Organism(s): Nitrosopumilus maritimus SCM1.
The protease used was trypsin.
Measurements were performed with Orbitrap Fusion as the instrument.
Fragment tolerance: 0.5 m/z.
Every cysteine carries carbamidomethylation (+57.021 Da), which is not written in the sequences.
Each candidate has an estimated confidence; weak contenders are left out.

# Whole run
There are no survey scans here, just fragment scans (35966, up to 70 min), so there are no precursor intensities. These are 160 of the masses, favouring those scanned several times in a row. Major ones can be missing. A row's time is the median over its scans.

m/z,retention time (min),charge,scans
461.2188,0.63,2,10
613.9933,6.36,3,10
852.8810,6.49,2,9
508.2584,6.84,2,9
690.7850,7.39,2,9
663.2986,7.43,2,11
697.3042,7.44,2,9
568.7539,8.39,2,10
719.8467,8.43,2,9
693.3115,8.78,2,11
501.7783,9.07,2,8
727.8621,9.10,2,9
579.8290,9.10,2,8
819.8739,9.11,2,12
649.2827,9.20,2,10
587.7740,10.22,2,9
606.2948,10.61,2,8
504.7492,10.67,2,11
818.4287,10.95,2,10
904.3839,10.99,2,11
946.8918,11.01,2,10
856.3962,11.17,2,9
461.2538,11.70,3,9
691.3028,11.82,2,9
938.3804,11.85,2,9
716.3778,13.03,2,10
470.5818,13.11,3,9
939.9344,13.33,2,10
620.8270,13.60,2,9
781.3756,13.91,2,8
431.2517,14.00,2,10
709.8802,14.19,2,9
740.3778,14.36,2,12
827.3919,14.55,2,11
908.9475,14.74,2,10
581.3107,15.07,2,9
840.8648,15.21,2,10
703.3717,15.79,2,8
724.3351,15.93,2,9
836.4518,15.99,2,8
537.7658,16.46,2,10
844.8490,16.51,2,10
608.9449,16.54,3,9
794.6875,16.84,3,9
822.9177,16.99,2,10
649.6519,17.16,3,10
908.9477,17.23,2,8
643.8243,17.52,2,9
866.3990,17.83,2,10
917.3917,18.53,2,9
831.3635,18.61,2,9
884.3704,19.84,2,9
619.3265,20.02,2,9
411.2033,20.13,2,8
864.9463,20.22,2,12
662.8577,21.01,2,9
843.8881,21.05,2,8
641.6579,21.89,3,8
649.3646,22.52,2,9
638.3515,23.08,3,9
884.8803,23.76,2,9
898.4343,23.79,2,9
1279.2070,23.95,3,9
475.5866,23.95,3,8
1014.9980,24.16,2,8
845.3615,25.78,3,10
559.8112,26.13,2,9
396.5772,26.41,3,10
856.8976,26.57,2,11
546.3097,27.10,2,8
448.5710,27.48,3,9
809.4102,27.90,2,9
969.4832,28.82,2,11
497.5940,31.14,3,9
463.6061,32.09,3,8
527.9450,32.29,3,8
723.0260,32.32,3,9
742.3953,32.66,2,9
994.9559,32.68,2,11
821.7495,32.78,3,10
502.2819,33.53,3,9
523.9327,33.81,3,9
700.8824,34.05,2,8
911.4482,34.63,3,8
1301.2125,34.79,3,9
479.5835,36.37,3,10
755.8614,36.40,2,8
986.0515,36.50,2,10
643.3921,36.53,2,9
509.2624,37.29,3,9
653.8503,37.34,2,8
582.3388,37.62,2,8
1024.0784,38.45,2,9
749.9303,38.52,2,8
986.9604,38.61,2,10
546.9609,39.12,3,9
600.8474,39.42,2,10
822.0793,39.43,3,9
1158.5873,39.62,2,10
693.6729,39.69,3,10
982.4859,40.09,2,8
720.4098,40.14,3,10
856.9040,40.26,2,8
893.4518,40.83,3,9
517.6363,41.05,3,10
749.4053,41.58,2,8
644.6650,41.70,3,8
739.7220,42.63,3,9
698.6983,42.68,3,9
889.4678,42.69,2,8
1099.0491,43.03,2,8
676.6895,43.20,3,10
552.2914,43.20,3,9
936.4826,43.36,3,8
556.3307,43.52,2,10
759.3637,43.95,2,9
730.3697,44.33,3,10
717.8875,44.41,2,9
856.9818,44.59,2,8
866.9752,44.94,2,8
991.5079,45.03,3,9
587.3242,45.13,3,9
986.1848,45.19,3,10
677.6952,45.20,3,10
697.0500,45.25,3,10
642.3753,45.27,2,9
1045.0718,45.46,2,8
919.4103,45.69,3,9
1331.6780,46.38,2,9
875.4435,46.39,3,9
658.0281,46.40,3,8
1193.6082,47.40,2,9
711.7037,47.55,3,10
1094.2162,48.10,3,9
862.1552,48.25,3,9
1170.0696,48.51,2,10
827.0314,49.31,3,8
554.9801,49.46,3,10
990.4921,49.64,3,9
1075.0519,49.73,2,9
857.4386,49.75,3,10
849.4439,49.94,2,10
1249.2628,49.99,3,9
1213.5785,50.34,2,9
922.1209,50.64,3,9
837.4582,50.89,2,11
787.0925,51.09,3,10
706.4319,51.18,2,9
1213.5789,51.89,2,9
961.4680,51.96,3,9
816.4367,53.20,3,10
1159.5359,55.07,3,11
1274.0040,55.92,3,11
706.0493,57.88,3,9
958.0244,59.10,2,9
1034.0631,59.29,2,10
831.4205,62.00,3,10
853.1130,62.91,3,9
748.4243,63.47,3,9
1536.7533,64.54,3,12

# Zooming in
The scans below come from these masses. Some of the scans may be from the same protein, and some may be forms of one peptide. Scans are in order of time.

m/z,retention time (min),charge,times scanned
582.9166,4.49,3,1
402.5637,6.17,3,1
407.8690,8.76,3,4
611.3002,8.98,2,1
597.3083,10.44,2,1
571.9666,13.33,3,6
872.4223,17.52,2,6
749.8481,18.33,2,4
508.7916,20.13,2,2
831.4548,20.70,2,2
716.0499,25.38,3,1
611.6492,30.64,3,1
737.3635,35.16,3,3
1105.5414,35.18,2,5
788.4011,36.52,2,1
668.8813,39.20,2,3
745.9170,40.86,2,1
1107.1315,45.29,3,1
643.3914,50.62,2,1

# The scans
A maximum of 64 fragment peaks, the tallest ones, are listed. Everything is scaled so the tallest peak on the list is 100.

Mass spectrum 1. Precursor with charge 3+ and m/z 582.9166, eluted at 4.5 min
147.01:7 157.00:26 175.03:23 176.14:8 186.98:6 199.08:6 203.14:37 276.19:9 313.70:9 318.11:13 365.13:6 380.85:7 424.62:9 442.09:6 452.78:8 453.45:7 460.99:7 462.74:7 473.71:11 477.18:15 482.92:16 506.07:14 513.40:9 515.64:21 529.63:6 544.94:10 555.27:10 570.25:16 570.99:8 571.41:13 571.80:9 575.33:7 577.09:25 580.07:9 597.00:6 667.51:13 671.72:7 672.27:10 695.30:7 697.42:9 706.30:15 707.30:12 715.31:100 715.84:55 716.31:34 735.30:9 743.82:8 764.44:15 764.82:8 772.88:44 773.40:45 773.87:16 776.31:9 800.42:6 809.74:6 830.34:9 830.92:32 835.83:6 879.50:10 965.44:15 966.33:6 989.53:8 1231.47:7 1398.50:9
Sequence: SDDPTEHSEESKEEK
Confidence in the match: very strong, 99%
Protein: Peptidase S26B, signal peptidase (Nmar_0208, A9A2X6)
Fragment matches:
715.31 → y12^2
772.88 → y13^2
203.14 → b2
577.09 → precursor-H2O^3
175.03 → a2
515.64 → y13^3
706.30 → y12-H2O^2
965.44 → y8
318.11 → b3
672.27 → b12^2
555.27 → b10-H2O^2
276.19 → y2
830.34 → y14^2
147.01 → y1
1231.47 → y10
966.33 → y8 isotope

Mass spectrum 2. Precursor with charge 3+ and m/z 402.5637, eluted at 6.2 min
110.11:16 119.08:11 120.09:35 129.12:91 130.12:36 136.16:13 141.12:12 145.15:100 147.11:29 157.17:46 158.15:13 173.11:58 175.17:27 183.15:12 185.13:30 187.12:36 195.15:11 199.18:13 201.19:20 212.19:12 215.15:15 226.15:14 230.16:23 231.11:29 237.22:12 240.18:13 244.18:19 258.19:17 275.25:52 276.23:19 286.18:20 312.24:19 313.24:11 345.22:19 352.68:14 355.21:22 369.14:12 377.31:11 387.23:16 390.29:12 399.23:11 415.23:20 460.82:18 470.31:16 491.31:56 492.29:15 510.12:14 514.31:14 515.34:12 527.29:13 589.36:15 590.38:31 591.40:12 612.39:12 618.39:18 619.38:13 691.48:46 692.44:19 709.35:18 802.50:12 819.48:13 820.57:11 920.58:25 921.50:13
Sequence: TAITQTVTDKK
Confidence in the match: very strong, 99%
Protein: Asparagine synthase (Nmar_1466, A9A3V0)
Fragment matches:
145.15 → a2
129.12 → y1-H2O
173.11 → b2
491.31 → y4
275.25 → y2
691.48 → y6
590.38 → y5
147.11 → y1
920.58 → y8
286.18 → b3
692.44 → y6 isotope
460.82 → y8^2
387.23 → b4
492.29 → y4 isotope
921.50 → y8 isotope
819.48 → y7
369.14 → b4-H2O or y10^3
802.50 → y7-NH3
591.40 → y5 isotope
390.29 → y3

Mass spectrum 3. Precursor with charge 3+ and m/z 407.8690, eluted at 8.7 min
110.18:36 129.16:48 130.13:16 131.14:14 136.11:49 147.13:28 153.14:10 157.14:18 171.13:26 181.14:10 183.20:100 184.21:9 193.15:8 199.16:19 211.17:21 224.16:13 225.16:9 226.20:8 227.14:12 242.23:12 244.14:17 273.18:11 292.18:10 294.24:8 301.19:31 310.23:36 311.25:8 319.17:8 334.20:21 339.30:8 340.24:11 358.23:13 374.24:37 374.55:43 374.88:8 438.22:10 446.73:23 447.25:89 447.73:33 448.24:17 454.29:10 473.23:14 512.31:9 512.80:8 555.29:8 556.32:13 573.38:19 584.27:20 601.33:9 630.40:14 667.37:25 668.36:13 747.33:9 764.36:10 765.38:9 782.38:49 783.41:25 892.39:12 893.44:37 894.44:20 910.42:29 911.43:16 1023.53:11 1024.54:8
Sequence: TPIQDGYHYK
Confidence in the match: very strong, 99%
Protein: Uncharacterized protein (Nmar_1505, A9A4U7)
Fragment matches:
447.25 → y3
136.11 → immonium Y
782.38 → y6
129.16 → y1-H2O
374.55 → y9^3
310.23 → y2
110.18 → immonium H
447.73 → b8-H2O^2
910.42 → y7
147.13 → y1
171.13 → a2
783.41 → y6 isotope
667.37 → y5
334.20 → y5^2
199.16 → b2
911.43 → y7 isotope
668.36 → y5 isotope
224.16 → y3^2
892.39 → y7-H2O
1023.53 → y8
181.14 → b2-H2O
764.36 → y6-H2O
292.18 → y2-H2O
512.31 → y8^2
294.24 → b3-H2O
1024.54 → y8 isotope
555.29 → b5

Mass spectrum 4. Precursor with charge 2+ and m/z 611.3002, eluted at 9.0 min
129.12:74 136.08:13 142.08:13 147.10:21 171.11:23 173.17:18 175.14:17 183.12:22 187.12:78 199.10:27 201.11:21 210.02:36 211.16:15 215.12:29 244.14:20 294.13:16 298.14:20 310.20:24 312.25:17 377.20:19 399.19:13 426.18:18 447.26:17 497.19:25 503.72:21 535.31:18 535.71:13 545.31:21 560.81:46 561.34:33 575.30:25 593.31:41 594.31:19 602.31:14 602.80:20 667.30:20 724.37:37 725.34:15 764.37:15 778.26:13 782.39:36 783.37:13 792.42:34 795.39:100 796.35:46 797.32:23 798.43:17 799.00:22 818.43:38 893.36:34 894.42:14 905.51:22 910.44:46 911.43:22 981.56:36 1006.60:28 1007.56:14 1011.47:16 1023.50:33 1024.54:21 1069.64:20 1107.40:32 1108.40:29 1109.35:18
The same neutral mass as scan 3, in a different charge state and at about the same time. The peaks in common include scan 3's b2, y1, y2, y3, y5, y6, y7 and y8.
Sequence: TPIQDGYHYK
Confidence in the match: very strong, 99%
Protein: Uncharacterized protein (Nmar_1505, A9A4U7)
Fragment matches:
129.12 → y1-H2O
560.81 → y9^2
910.44 → y7
593.31 → y4-NH3
782.39 → y6
1023.50 → y8
199.10 → b2
310.20 → y2
171.11 → a2
911.43 → y7 isotope
147.10 → y1
1024.54 → y8 isotope
667.30 → y5
312.25 → b3
447.26 → y3
294.13 → b3-H2O
764.37 → y6-H2O
602.31 → precursor-H2O^2
783.37 → y6 isotope
136.08 → immonium Y

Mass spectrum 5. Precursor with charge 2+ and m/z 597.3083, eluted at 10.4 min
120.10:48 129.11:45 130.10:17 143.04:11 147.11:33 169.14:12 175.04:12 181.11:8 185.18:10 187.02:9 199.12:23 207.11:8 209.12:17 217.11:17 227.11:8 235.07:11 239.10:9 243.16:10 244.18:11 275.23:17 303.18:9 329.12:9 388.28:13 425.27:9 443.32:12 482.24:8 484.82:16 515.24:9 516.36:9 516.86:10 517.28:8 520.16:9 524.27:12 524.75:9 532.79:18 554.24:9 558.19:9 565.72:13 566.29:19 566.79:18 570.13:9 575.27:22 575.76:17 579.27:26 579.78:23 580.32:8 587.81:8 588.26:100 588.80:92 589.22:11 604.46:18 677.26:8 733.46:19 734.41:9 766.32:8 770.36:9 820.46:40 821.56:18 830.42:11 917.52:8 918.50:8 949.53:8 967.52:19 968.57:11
Sequence: EPFSESELKK
Confidence in the match: very strong, 99%
Protein: Arsenate reductase and related (Nmar_0722, A9A4C9)
Fragment matches:
588.26 → precursor-H2O^2
120.10 → immonium F
129.11 → y1-H2O
820.46 → y7
147.11 → y1
199.12 → a2
733.46 → y6
967.52 → y8
821.56 → y7 isotope
604.46 → y5
532.79 → y9^2
209.12 → b2-H2O
275.23 → y2
388.28 → y3
968.57 → y8 isotope
734.41 → y6 isotope
227.11 → b2
677.26 → b6
949.53 → y8-H2O

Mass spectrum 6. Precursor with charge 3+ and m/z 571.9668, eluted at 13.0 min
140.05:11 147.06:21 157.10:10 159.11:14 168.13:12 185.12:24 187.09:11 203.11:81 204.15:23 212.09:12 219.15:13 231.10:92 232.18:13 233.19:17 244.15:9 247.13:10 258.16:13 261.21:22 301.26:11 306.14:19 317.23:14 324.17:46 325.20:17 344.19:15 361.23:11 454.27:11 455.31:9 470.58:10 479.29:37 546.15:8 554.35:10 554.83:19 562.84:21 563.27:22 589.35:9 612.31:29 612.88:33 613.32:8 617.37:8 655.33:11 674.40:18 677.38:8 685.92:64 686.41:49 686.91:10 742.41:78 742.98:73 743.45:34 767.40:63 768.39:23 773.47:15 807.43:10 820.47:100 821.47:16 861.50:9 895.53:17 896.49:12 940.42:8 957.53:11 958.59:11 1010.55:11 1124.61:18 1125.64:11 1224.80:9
Sequence: TEIFVNDKPSEHGLK
Confidence in the match: very strong, 98%
Protein: Uncharacterized protein (Nmar_1505, A9A4U7)
Fragment matches:
231.10 → b2
203.11 → a2
742.41 → y13^2
685.92 → y12^2
767.40 → y7
612.31 → y11^2
768.39 → y7 isotope
563.27 → y10^2
147.06 → y1
1124.61 → y10
895.53 → y8
344.19 → b3
159.11 → y3^2
317.23 → y3
896.49 → y8 isotope
454.27 → y4
1010.55 → y9
1125.64 → y10 isotope

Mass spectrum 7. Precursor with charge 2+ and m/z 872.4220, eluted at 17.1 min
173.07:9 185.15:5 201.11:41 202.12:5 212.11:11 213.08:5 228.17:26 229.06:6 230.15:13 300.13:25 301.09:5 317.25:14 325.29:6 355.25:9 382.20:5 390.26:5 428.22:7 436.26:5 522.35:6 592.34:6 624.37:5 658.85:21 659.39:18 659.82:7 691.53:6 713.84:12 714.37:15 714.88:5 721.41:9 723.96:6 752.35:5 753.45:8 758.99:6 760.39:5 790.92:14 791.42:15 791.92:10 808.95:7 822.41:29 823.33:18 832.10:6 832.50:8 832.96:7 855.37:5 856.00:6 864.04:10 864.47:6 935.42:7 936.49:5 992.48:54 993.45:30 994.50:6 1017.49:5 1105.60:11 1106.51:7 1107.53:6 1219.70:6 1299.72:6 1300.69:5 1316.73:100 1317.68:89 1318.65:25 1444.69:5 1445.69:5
Sequence: AEVQPNIGITEECQR
Confidence in the match: very strong, 99%
Protein: Uncharacterized protein (Nmar_1505, A9A4U7)
Fragment matches:
1316.73 → y11
1317.68 → y11 isotope
992.48 → y8
201.11 → b2
993.45 → y8 isotope
822.41 → y6
300.13 → b3
658.85 → y11^2
823.33 → y6 isotope
791.42 → b8-H2O
713.84 → y12-H2O^2
1105.60 → y9
173.07 → a2
721.41 → y5
935.42 → y7
1106.51 → y9 isotope
428.22 → b4
592.34 → y4
1219.70 → y10
1299.72 → y11-NH3
752.35 → b7
936.49 → y7 isotope
1300.69 → y11-NH3 isotope
1445.69 → y12 isotope
1444.69 → y12

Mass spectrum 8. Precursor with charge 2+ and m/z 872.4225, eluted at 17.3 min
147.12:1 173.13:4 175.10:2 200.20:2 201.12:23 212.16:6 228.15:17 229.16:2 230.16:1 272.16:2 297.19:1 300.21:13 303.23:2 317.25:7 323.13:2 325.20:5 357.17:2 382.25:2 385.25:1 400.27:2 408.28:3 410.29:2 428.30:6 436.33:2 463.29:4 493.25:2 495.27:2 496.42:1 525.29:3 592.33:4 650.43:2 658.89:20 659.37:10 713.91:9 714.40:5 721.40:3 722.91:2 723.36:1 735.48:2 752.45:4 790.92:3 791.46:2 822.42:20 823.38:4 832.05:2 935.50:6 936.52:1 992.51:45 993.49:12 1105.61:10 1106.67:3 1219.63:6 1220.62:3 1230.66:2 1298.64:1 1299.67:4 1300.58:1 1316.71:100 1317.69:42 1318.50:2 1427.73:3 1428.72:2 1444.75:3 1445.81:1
Same precursor as scan 7 and at about the same time. The peaks in common include scan 7's y6, y7, y8, y9, y10, y11, y11^2 and y12.
Sequence: AEVQPNIGITEECQR
Confidence in the match: very strong, 99%
Protein: Uncharacterized protein (Nmar_1505, A9A4U7)
Fragment matches:
1316.71 → y11
992.51 → y8
1317.69 → y11 isotope
201.12 → b2
822.42 → y6
658.89 → y11^2
300.21 → b3
993.49 → y8 isotope
1105.61 → y9
713.91 → y12-H2O^2
428.30 → b4
1219.63 → y10
935.50 → y7
752.45 → b7
823.38 → y6 isotope
592.33 → y4
1299.67 → y11-NH3
463.29 → y3
173.13 → a2
1106.67 → y9 isotope
721.40 → y5
1444.75 → y12
1220.62 → y10 isotope
1427.73 → y12-NH3
525.29 → b5
303.23 → y2
791.46 → b8-H2O
1428.72 → y12-NH3 isotope
410.29 → b4-H2O
1300.58 → y11-NH3 isotope
1445.81 → y12 isotope
936.52 → y7 isotope

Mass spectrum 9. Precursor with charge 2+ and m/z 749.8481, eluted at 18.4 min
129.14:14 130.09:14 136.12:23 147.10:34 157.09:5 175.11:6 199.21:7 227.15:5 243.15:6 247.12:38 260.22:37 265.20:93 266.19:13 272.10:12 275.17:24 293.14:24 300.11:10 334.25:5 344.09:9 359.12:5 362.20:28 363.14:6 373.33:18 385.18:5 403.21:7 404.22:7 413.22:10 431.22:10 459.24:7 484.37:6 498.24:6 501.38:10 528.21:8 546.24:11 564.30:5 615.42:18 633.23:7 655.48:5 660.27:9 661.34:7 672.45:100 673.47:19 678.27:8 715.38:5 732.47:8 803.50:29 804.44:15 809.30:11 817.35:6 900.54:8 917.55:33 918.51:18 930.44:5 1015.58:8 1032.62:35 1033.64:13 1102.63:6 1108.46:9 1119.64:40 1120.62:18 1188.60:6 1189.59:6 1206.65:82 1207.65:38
Sequence: EYSSDNMGNQILK
Confidence in the match: very strong, 99%
Protein: Glycosyl transferase group 1 (Nmar_0120, A9A159)
Fragment matches:
672.45 → y6
265.20 → a2
1206.65 → y11
1119.64 → y10
1207.65 → y11 isotope
260.22 → y2
1032.62 → y9
147.10 → y1
917.55 → y8
803.50 → y7
362.20 → b3-H2O
293.14 → b2
275.17 → b2-H2O
136.12 → immonium Y
673.47 → y6 isotope
1120.62 → y10 isotope
918.51 → y8 isotope
373.33 → y3
615.42 → y5
804.44 → y7 isotope
129.14 → y1-H2O
1033.64 → y9 isotope
809.30 → b7-H2O
501.38 → y4
1108.46 → b10-H2O
1015.58 → y9-NH3
678.27 → b6-H2O
900.54 → y8-NH3
459.24 → y8^2
1102.63 → y10-NH3
1189.59 → y11-NH3
484.37 → y4-NH3
1188.60 → y11-H2O
243.15 → y2-NH3
655.48 → y6-NH3
564.30 → b5-H2O

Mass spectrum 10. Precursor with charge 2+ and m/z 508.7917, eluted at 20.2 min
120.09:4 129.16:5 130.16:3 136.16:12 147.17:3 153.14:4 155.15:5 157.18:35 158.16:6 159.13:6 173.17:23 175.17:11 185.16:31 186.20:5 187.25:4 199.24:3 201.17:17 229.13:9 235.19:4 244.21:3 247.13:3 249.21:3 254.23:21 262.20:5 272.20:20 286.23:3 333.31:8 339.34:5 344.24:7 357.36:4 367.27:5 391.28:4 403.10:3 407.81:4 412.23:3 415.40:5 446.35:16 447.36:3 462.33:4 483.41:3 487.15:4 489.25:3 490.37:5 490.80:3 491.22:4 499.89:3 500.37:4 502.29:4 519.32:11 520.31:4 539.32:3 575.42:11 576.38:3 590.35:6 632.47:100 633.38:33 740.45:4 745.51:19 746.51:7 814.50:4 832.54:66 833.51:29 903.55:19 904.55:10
Sequence: LASIGELASR
Confidence in the match: very strong, 99%
Protein: Histidine kinase (Nmar_0656, A9A3C3)
Fragment matches:
632.47 → y6
832.54 → y8
157.18 → a2
633.38 → y6 isotope
185.16 → b2
833.51 → y8 isotope
254.23 → b3-H2O
272.20 → b3
745.51 → y7
903.55 → y9
446.35 → y4
575.42 → y5
175.17 → y1
904.55 → y9 isotope
333.31 → y3
746.51 → y7 isotope
262.20 → y2
367.27 → b4-H2O
357.36 → a4
576.38 → y5 isotope
447.36 → y4 isotope
499.89 → precursor-H2O^2

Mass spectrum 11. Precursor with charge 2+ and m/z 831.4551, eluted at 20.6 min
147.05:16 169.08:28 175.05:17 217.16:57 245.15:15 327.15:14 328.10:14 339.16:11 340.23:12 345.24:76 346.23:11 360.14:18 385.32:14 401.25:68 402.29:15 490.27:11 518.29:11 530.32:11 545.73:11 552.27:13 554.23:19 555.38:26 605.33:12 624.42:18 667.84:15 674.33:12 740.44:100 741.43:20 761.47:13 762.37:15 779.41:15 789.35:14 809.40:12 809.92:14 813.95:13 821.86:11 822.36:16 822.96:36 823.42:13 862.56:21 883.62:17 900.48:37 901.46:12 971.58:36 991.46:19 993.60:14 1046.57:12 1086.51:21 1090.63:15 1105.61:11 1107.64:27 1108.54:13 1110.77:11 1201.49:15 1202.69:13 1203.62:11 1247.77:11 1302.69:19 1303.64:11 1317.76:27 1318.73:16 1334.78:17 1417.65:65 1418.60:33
Sequence: NGGVSHNLTLNPLPTK
Confidence in the match: very strong, 99%
Protein: Histidine kinase (Nmar_0656, A9A3C3)
Fragment matches:
345.24 → y3
1107.64 → b11
1317.76 → b13
555.38 → y5
862.56 → b9-H2O
624.42 → y11^2
883.62 → y8
1334.78 → y12
1318.73 → b13 isotope
147.05 → y1
822.36 → precursor-H2O^2
667.84 → y12^2
1090.63 → b11-NH3
762.37 → b8-NH3
779.41 → b8
993.60 → b10
552.27 → b6
761.47 → b8-H2O
1108.54 → b11 isotope
1110.77 → y10
1247.77 → y11

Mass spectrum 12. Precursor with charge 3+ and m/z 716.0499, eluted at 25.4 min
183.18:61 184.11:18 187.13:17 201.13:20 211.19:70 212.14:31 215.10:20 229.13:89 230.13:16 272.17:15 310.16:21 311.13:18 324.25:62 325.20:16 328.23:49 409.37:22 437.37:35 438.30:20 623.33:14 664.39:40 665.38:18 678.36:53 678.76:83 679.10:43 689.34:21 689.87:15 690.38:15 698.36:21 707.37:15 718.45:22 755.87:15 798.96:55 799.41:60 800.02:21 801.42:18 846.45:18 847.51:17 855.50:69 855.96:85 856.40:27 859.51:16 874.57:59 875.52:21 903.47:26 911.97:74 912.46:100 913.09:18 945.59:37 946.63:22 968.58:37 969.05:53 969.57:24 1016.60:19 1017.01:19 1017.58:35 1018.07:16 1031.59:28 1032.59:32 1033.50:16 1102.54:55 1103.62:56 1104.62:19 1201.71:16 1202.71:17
Sequence: IPLLLSDQGGLHTHPEYQK
Confidence in the match: very strong, 98%
Protein: Glycosyl transferase group 1 (Nmar_0120, A9A159)
Fragment matches:
678.76 → y18^3
911.97 → y16^2
211.19 → b2
324.25 → b3
183.18 → a2
798.96 → y14^2
664.39 → y5
968.58 → y17^2
437.37 → b4
409.37 → a4
1017.01 → y18^2
801.42 → y6
665.38 → y5 isotope
623.33 → b12^2

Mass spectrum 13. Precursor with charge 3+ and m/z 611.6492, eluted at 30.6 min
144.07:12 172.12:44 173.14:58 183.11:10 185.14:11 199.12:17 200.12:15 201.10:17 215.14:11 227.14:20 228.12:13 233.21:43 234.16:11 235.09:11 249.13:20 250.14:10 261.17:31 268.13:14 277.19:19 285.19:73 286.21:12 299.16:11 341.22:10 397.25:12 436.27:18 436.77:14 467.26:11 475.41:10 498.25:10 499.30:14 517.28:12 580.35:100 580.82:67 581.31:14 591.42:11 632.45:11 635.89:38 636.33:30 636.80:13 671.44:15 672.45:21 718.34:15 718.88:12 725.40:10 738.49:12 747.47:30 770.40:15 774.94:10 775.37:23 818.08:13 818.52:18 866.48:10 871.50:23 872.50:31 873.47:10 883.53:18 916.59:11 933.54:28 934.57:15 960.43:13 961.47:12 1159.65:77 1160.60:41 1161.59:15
Sequence: NGLLFEPESVDDLKEK
Confidence in the match: very strong, 99%
Protein: Glycosyl transferase group 1 (Nmar_0120, A9A159)
Fragment matches:
580.35 → y10^2
1159.65 → y10
285.19 → b3
172.12 → b2
1160.60 → y10 isotope
635.89 → y11-H2O^2
747.47 → y6
933.54 → y8
718.34 → y12^2
770.40 → b14-H2O^2
934.57 → y8 isotope
268.13 → b3-NH3
144.07 → a2
467.26 → y8^2
632.45 → y5
774.94 → y13^2

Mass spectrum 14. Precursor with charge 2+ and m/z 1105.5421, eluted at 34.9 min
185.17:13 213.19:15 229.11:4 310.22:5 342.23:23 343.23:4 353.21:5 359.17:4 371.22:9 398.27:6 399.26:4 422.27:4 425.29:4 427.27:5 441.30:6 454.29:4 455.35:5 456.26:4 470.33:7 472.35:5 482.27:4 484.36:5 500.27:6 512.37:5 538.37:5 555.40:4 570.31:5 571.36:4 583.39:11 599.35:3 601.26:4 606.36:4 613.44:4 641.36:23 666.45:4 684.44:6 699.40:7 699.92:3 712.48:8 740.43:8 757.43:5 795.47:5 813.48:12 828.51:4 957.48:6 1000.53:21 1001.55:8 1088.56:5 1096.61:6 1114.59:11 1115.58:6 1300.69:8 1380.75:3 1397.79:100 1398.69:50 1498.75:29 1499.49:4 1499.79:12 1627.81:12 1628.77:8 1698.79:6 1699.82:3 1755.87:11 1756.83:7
Sequence: LVELGAETPGENPYVAEMYK
Confidence in the match: very strong, 99%
Protein: Ammonia monooxygenase/methane monooxygenase, subunit C (amoC, A9A4U4)
Fragment matches:
1397.79 → y12
1398.69 → y12 isotope
1498.75 → y13
342.23 → b3
641.36 → y5
1000.53 → y8
213.19 → b2
185.17 → a2
1627.81 → y14
813.48 → b8
1114.59 → y9
1755.87 → y16
583.39 → b6
740.43 → y6
1001.55 → y8 isotope
1300.69 → y11
712.48 → b7
1628.77 → y14 isotope
1756.83 → y16 isotope
699.40 → y12^2
684.44 → a7
1698.79 → y15
441.30 → y3
1115.58 → y9 isotope
484.36 → a5
512.37 → b5
427.27 → a4
455.35 → b4
795.47 → b8-H2O
570.31 → y4
310.22 → y2
555.40 → a6
1699.82 → y15 isotope
1380.75 → y12-NH3

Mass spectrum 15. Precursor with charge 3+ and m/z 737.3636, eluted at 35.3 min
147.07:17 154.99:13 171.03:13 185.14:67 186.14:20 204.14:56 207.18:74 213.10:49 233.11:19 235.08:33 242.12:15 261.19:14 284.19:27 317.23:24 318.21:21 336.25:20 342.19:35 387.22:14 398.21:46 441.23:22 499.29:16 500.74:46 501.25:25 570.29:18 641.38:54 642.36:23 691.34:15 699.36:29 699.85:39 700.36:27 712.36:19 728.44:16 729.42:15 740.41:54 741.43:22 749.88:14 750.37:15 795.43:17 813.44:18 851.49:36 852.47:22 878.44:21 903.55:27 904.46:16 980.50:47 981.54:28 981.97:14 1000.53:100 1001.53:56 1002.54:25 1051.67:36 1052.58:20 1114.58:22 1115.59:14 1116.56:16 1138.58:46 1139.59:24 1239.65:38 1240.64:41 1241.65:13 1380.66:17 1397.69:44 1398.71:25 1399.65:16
Same neutral mass as scan 14, at another charge and at about the same time. Shared peaks include that scan's y3, y4, y5, y6, y8, y9, y12 and y12^2.
Sequence: LVELGAETPGENPYVAEMYK
Confidence in the match: very strong, 99%
Protein: Ammonia monooxygenase/methane monooxygenase, subunit C (amoC, A9A4U4)
Fragment matches:
1000.53 → y8
185.14 → a2
1001.53 → y8 isotope
641.38 → y5
740.41 → y6
213.10 → b2
500.74 → y8^2
1397.69 → y12
342.19 → b3
699.36 → y12^2
903.55 → y7
1398.71 → y12 isotope
642.36 → y5 isotope
1114.58 → y9
441.23 → y3
741.43 → y6 isotope
878.44 → y16^2
712.36 → b7
813.44 → b8
570.29 → y4
795.43 → b8-H2O
1380.66 → y12-NH3
147.07 → y1
904.46 → y7 isotope
749.88 → y13^2
1115.59 → y9 isotope

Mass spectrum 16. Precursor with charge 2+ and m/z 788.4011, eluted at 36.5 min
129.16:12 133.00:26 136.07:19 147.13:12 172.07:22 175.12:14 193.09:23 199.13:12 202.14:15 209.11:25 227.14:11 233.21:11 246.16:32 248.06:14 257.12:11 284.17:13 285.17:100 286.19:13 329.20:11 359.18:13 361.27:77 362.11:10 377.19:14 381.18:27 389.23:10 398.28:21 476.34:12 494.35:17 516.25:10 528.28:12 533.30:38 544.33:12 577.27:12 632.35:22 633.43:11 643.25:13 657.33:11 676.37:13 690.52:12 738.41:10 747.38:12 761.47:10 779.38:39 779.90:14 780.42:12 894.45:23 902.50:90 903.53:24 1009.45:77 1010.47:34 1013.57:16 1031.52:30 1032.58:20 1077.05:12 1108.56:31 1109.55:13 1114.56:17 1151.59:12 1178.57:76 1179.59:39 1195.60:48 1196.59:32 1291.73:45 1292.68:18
Against scan 13, this peptide measures about 257.14 Da lighter. The peaks in common include that scan's b2 and b3. Shifted by that mass: scan 13's y8 to 676.37 (y6 here), y10 to 902.50 (y8 here).
Sequence: NGLLFEPESVDDLK
Confidence in the match: very strong, 99%
Protein: Glycosyl transferase group 1 (Nmar_0120, A9A159)
Fragment matches:
285.17 → b3
902.50 → y8
1178.57 → y10
1291.73 → y11
779.38 → precursor-H2O^2
1179.59 → y10 isotope
1031.52 → y9
381.18 → b4-NH3
903.53 → y8 isotope
172.07 → b2
398.28 → b4
1032.58 → y9 isotope
1292.68 → y11 isotope
676.37 → y6
147.13 → y1
528.28 → b5-NH3
129.16 → y1-H2O
657.33 → b6-NH3
257.12 → a3
516.25 → y9^2

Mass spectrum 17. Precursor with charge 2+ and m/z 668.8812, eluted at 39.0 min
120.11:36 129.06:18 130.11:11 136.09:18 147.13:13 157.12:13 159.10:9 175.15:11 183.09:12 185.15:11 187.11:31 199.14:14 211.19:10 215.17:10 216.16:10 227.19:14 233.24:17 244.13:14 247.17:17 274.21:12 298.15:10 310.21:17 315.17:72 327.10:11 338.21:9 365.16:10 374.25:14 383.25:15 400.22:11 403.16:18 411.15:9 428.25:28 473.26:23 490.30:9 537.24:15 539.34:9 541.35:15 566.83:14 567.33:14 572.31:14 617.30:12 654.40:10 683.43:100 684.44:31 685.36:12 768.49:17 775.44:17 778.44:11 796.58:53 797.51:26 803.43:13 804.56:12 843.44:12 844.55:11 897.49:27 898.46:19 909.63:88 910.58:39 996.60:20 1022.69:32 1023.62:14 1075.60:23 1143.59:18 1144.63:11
Sequence: ADQILLPLYYK
Confidence in the match: very strong, 99%
Protein: Ribosomal RNA large subunit methyltransferase N (rlmN, A9A3L9)
Fragment matches:
683.43 → y5
909.63 → y7
315.17 → b3
796.58 → y6
910.58 → y7 isotope
1022.69 → y8
187.11 → b2
684.44 → y5 isotope
428.25 → b4
797.51 → y6 isotope
473.26 → y3
136.09 → immonium Y
129.06 → y1-H2O
310.21 → y2
541.35 → b5
1023.62 → y8 isotope
147.13 → y1
400.22 → a4
298.15 → b3-NH3
654.40 → b6
159.10 → a2
411.15 → b4-NH3

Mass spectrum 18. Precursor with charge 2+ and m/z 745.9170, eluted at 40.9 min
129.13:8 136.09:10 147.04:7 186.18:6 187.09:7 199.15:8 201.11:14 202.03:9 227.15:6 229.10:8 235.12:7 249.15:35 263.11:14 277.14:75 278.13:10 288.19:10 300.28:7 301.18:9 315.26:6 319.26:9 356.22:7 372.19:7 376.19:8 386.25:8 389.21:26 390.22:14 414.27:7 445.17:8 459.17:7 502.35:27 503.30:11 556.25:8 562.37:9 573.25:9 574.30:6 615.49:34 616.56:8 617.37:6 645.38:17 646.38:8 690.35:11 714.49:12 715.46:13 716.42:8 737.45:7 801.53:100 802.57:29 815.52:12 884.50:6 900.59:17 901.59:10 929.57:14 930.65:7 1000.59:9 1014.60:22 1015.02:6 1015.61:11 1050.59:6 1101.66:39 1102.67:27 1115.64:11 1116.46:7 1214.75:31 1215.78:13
Sequence: FELSNVSVILGNAK
Confidence in the match: very strong, 99%
Protein: Probable cobalt-precorrin-6B C(15)-methyltransferase (decarboxylating) (cbiT, A9A548)
Fragment matches:
801.53 → y8
277.14 → b2
1101.66 → y11
249.15 → a2
615.49 → y6
1214.75 → y12
802.57 → y8 isotope
502.35 → y5
1102.67 → b10
389.21 → y4
1014.60 → y10
900.59 → y9
390.22 → b3
201.11 → y2-NH3
1215.78 → y12 isotope
714.49 → y7
503.30 → y5 isotope
690.35 → b6
901.59 → y9 isotope
573.25 → b5-H2O
129.13 → y1-H2O
616.56 → y6 isotope
459.17 → b4-H2O
147.04 → y1
315.26 → y3-NH3

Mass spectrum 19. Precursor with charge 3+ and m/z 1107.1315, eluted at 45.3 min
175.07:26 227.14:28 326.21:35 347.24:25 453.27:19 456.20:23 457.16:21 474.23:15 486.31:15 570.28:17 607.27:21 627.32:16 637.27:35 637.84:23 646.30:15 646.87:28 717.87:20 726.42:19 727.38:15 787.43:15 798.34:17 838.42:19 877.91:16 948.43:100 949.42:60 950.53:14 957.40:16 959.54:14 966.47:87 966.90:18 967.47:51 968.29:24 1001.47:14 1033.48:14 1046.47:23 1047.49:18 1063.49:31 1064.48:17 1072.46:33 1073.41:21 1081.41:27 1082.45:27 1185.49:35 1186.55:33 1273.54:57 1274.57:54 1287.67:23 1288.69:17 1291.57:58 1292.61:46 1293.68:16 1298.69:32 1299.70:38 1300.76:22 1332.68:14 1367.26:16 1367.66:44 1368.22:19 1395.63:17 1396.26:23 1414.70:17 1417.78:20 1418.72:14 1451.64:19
Sequence: none found

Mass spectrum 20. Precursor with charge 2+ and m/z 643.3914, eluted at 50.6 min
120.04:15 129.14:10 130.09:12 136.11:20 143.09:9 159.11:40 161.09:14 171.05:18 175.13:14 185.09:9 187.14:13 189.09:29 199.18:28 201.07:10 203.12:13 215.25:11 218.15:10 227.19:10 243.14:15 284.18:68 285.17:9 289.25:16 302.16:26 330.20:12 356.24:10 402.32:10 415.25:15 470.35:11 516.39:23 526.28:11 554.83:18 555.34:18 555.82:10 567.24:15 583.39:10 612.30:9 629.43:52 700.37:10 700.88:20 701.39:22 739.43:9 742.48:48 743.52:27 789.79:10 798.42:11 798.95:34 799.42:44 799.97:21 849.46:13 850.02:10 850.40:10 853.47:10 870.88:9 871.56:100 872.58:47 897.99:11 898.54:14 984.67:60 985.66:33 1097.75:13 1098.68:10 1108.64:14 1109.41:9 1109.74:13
Sequence: TSLLEIINLAAK
Confidence in the match: very strong, 99%
Protein: Histidine kinase (Nmar_0656, A9A3C3)
Fragment matches:
871.56 → y8
284.18 → b3-H2O
984.67 → y9
629.43 → y6
742.48 → y7
872.58 → y8 isotope
985.66 → y9 isotope
189.09 → b2
743.52 → y7 isotope
302.16 → b3
516.39 → y5
171.05 → b2-H2O
289.25 → y3
415.25 → b4
161.09 → a2
1097.75 → y10
130.09 → y1-NH3
526.28 → b5-H2O
129.14 → y1-H2O
402.32 → y4
1098.68 → y10 isotope
218.15 → y2

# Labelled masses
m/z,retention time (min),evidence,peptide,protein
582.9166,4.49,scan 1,SDDPTEHSEESKEEK,"Peptidase S26B, signal peptidase (A9A2X6)"
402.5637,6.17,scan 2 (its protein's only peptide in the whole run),TAITQTVTDKK,Asparagine synthase (A9A3V0) (rests on one peptide)
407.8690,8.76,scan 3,TPIQDGYHYK,Uncharacterized protein (A9A4U7)
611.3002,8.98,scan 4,TPIQDGYHYK,Uncharacterized protein (A9A4U7)
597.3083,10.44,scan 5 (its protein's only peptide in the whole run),EPFSESELKK,Arsenate reductase and related (A9A4C9) (rests on one peptide)
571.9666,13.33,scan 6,TEIFVNDKPSEHGLK,Uncharacterized protein (A9A4U7)
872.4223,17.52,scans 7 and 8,AEVQPNIGITEECQR,Uncharacterized protein (A9A4U7)
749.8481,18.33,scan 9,EYSSDNMGNQILK,Glycosyl transferase group 1 (A9A159)
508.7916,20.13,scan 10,LASIGELASR,Histidine kinase (A9A3C3)
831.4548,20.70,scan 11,NGGVSHNLTLNPLPTK,Histidine kinase (A9A3C3)
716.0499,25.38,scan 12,IPLLLSDQGGLHTHPEYQK,Glycosyl transferase group 1 (A9A159)
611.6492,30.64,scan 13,NGLLFEPESVDDLKEK,Glycosyl transferase group 1 (A9A159)
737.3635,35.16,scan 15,LVELGAETPGENPYVAEMYK,amoC
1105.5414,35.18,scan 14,LVELGAETPGENPYVAEMYK,amoC
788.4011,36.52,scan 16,NGLLFEPESVDDLK,Glycosyl transferase group 1 (A9A159)
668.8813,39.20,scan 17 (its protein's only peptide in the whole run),ADQILLPLYYK,rlmN (rests on one peptide)
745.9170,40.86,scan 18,FELSNVSVILGNAK,cbiT
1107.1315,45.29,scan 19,no label,-
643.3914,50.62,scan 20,TSLLEIINLAAK,Histidine kinase (A9A3C3)

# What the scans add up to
- Scans 3, 4, 6, 7 and 8: 3 peptides of Uncharacterized protein (Nmar_1505, A9A4U7). These scans cover residues 72-86 and 128-152 of its 172 residues.
- Scans 9, 12, 13 and 16: 4 peptides of Glycosyl transferase group 1 (Nmar_0120, A9A159). These scans cover residues 119-137, 331-346 and 371-383 of its 393 residues.
- Scans 10, 11 and 20: 3 peptides of Histidine kinase (Nmar_0656, A9A3C3). These scans cover residues 84-99, 207-216 and 282-293 of its 417 residues.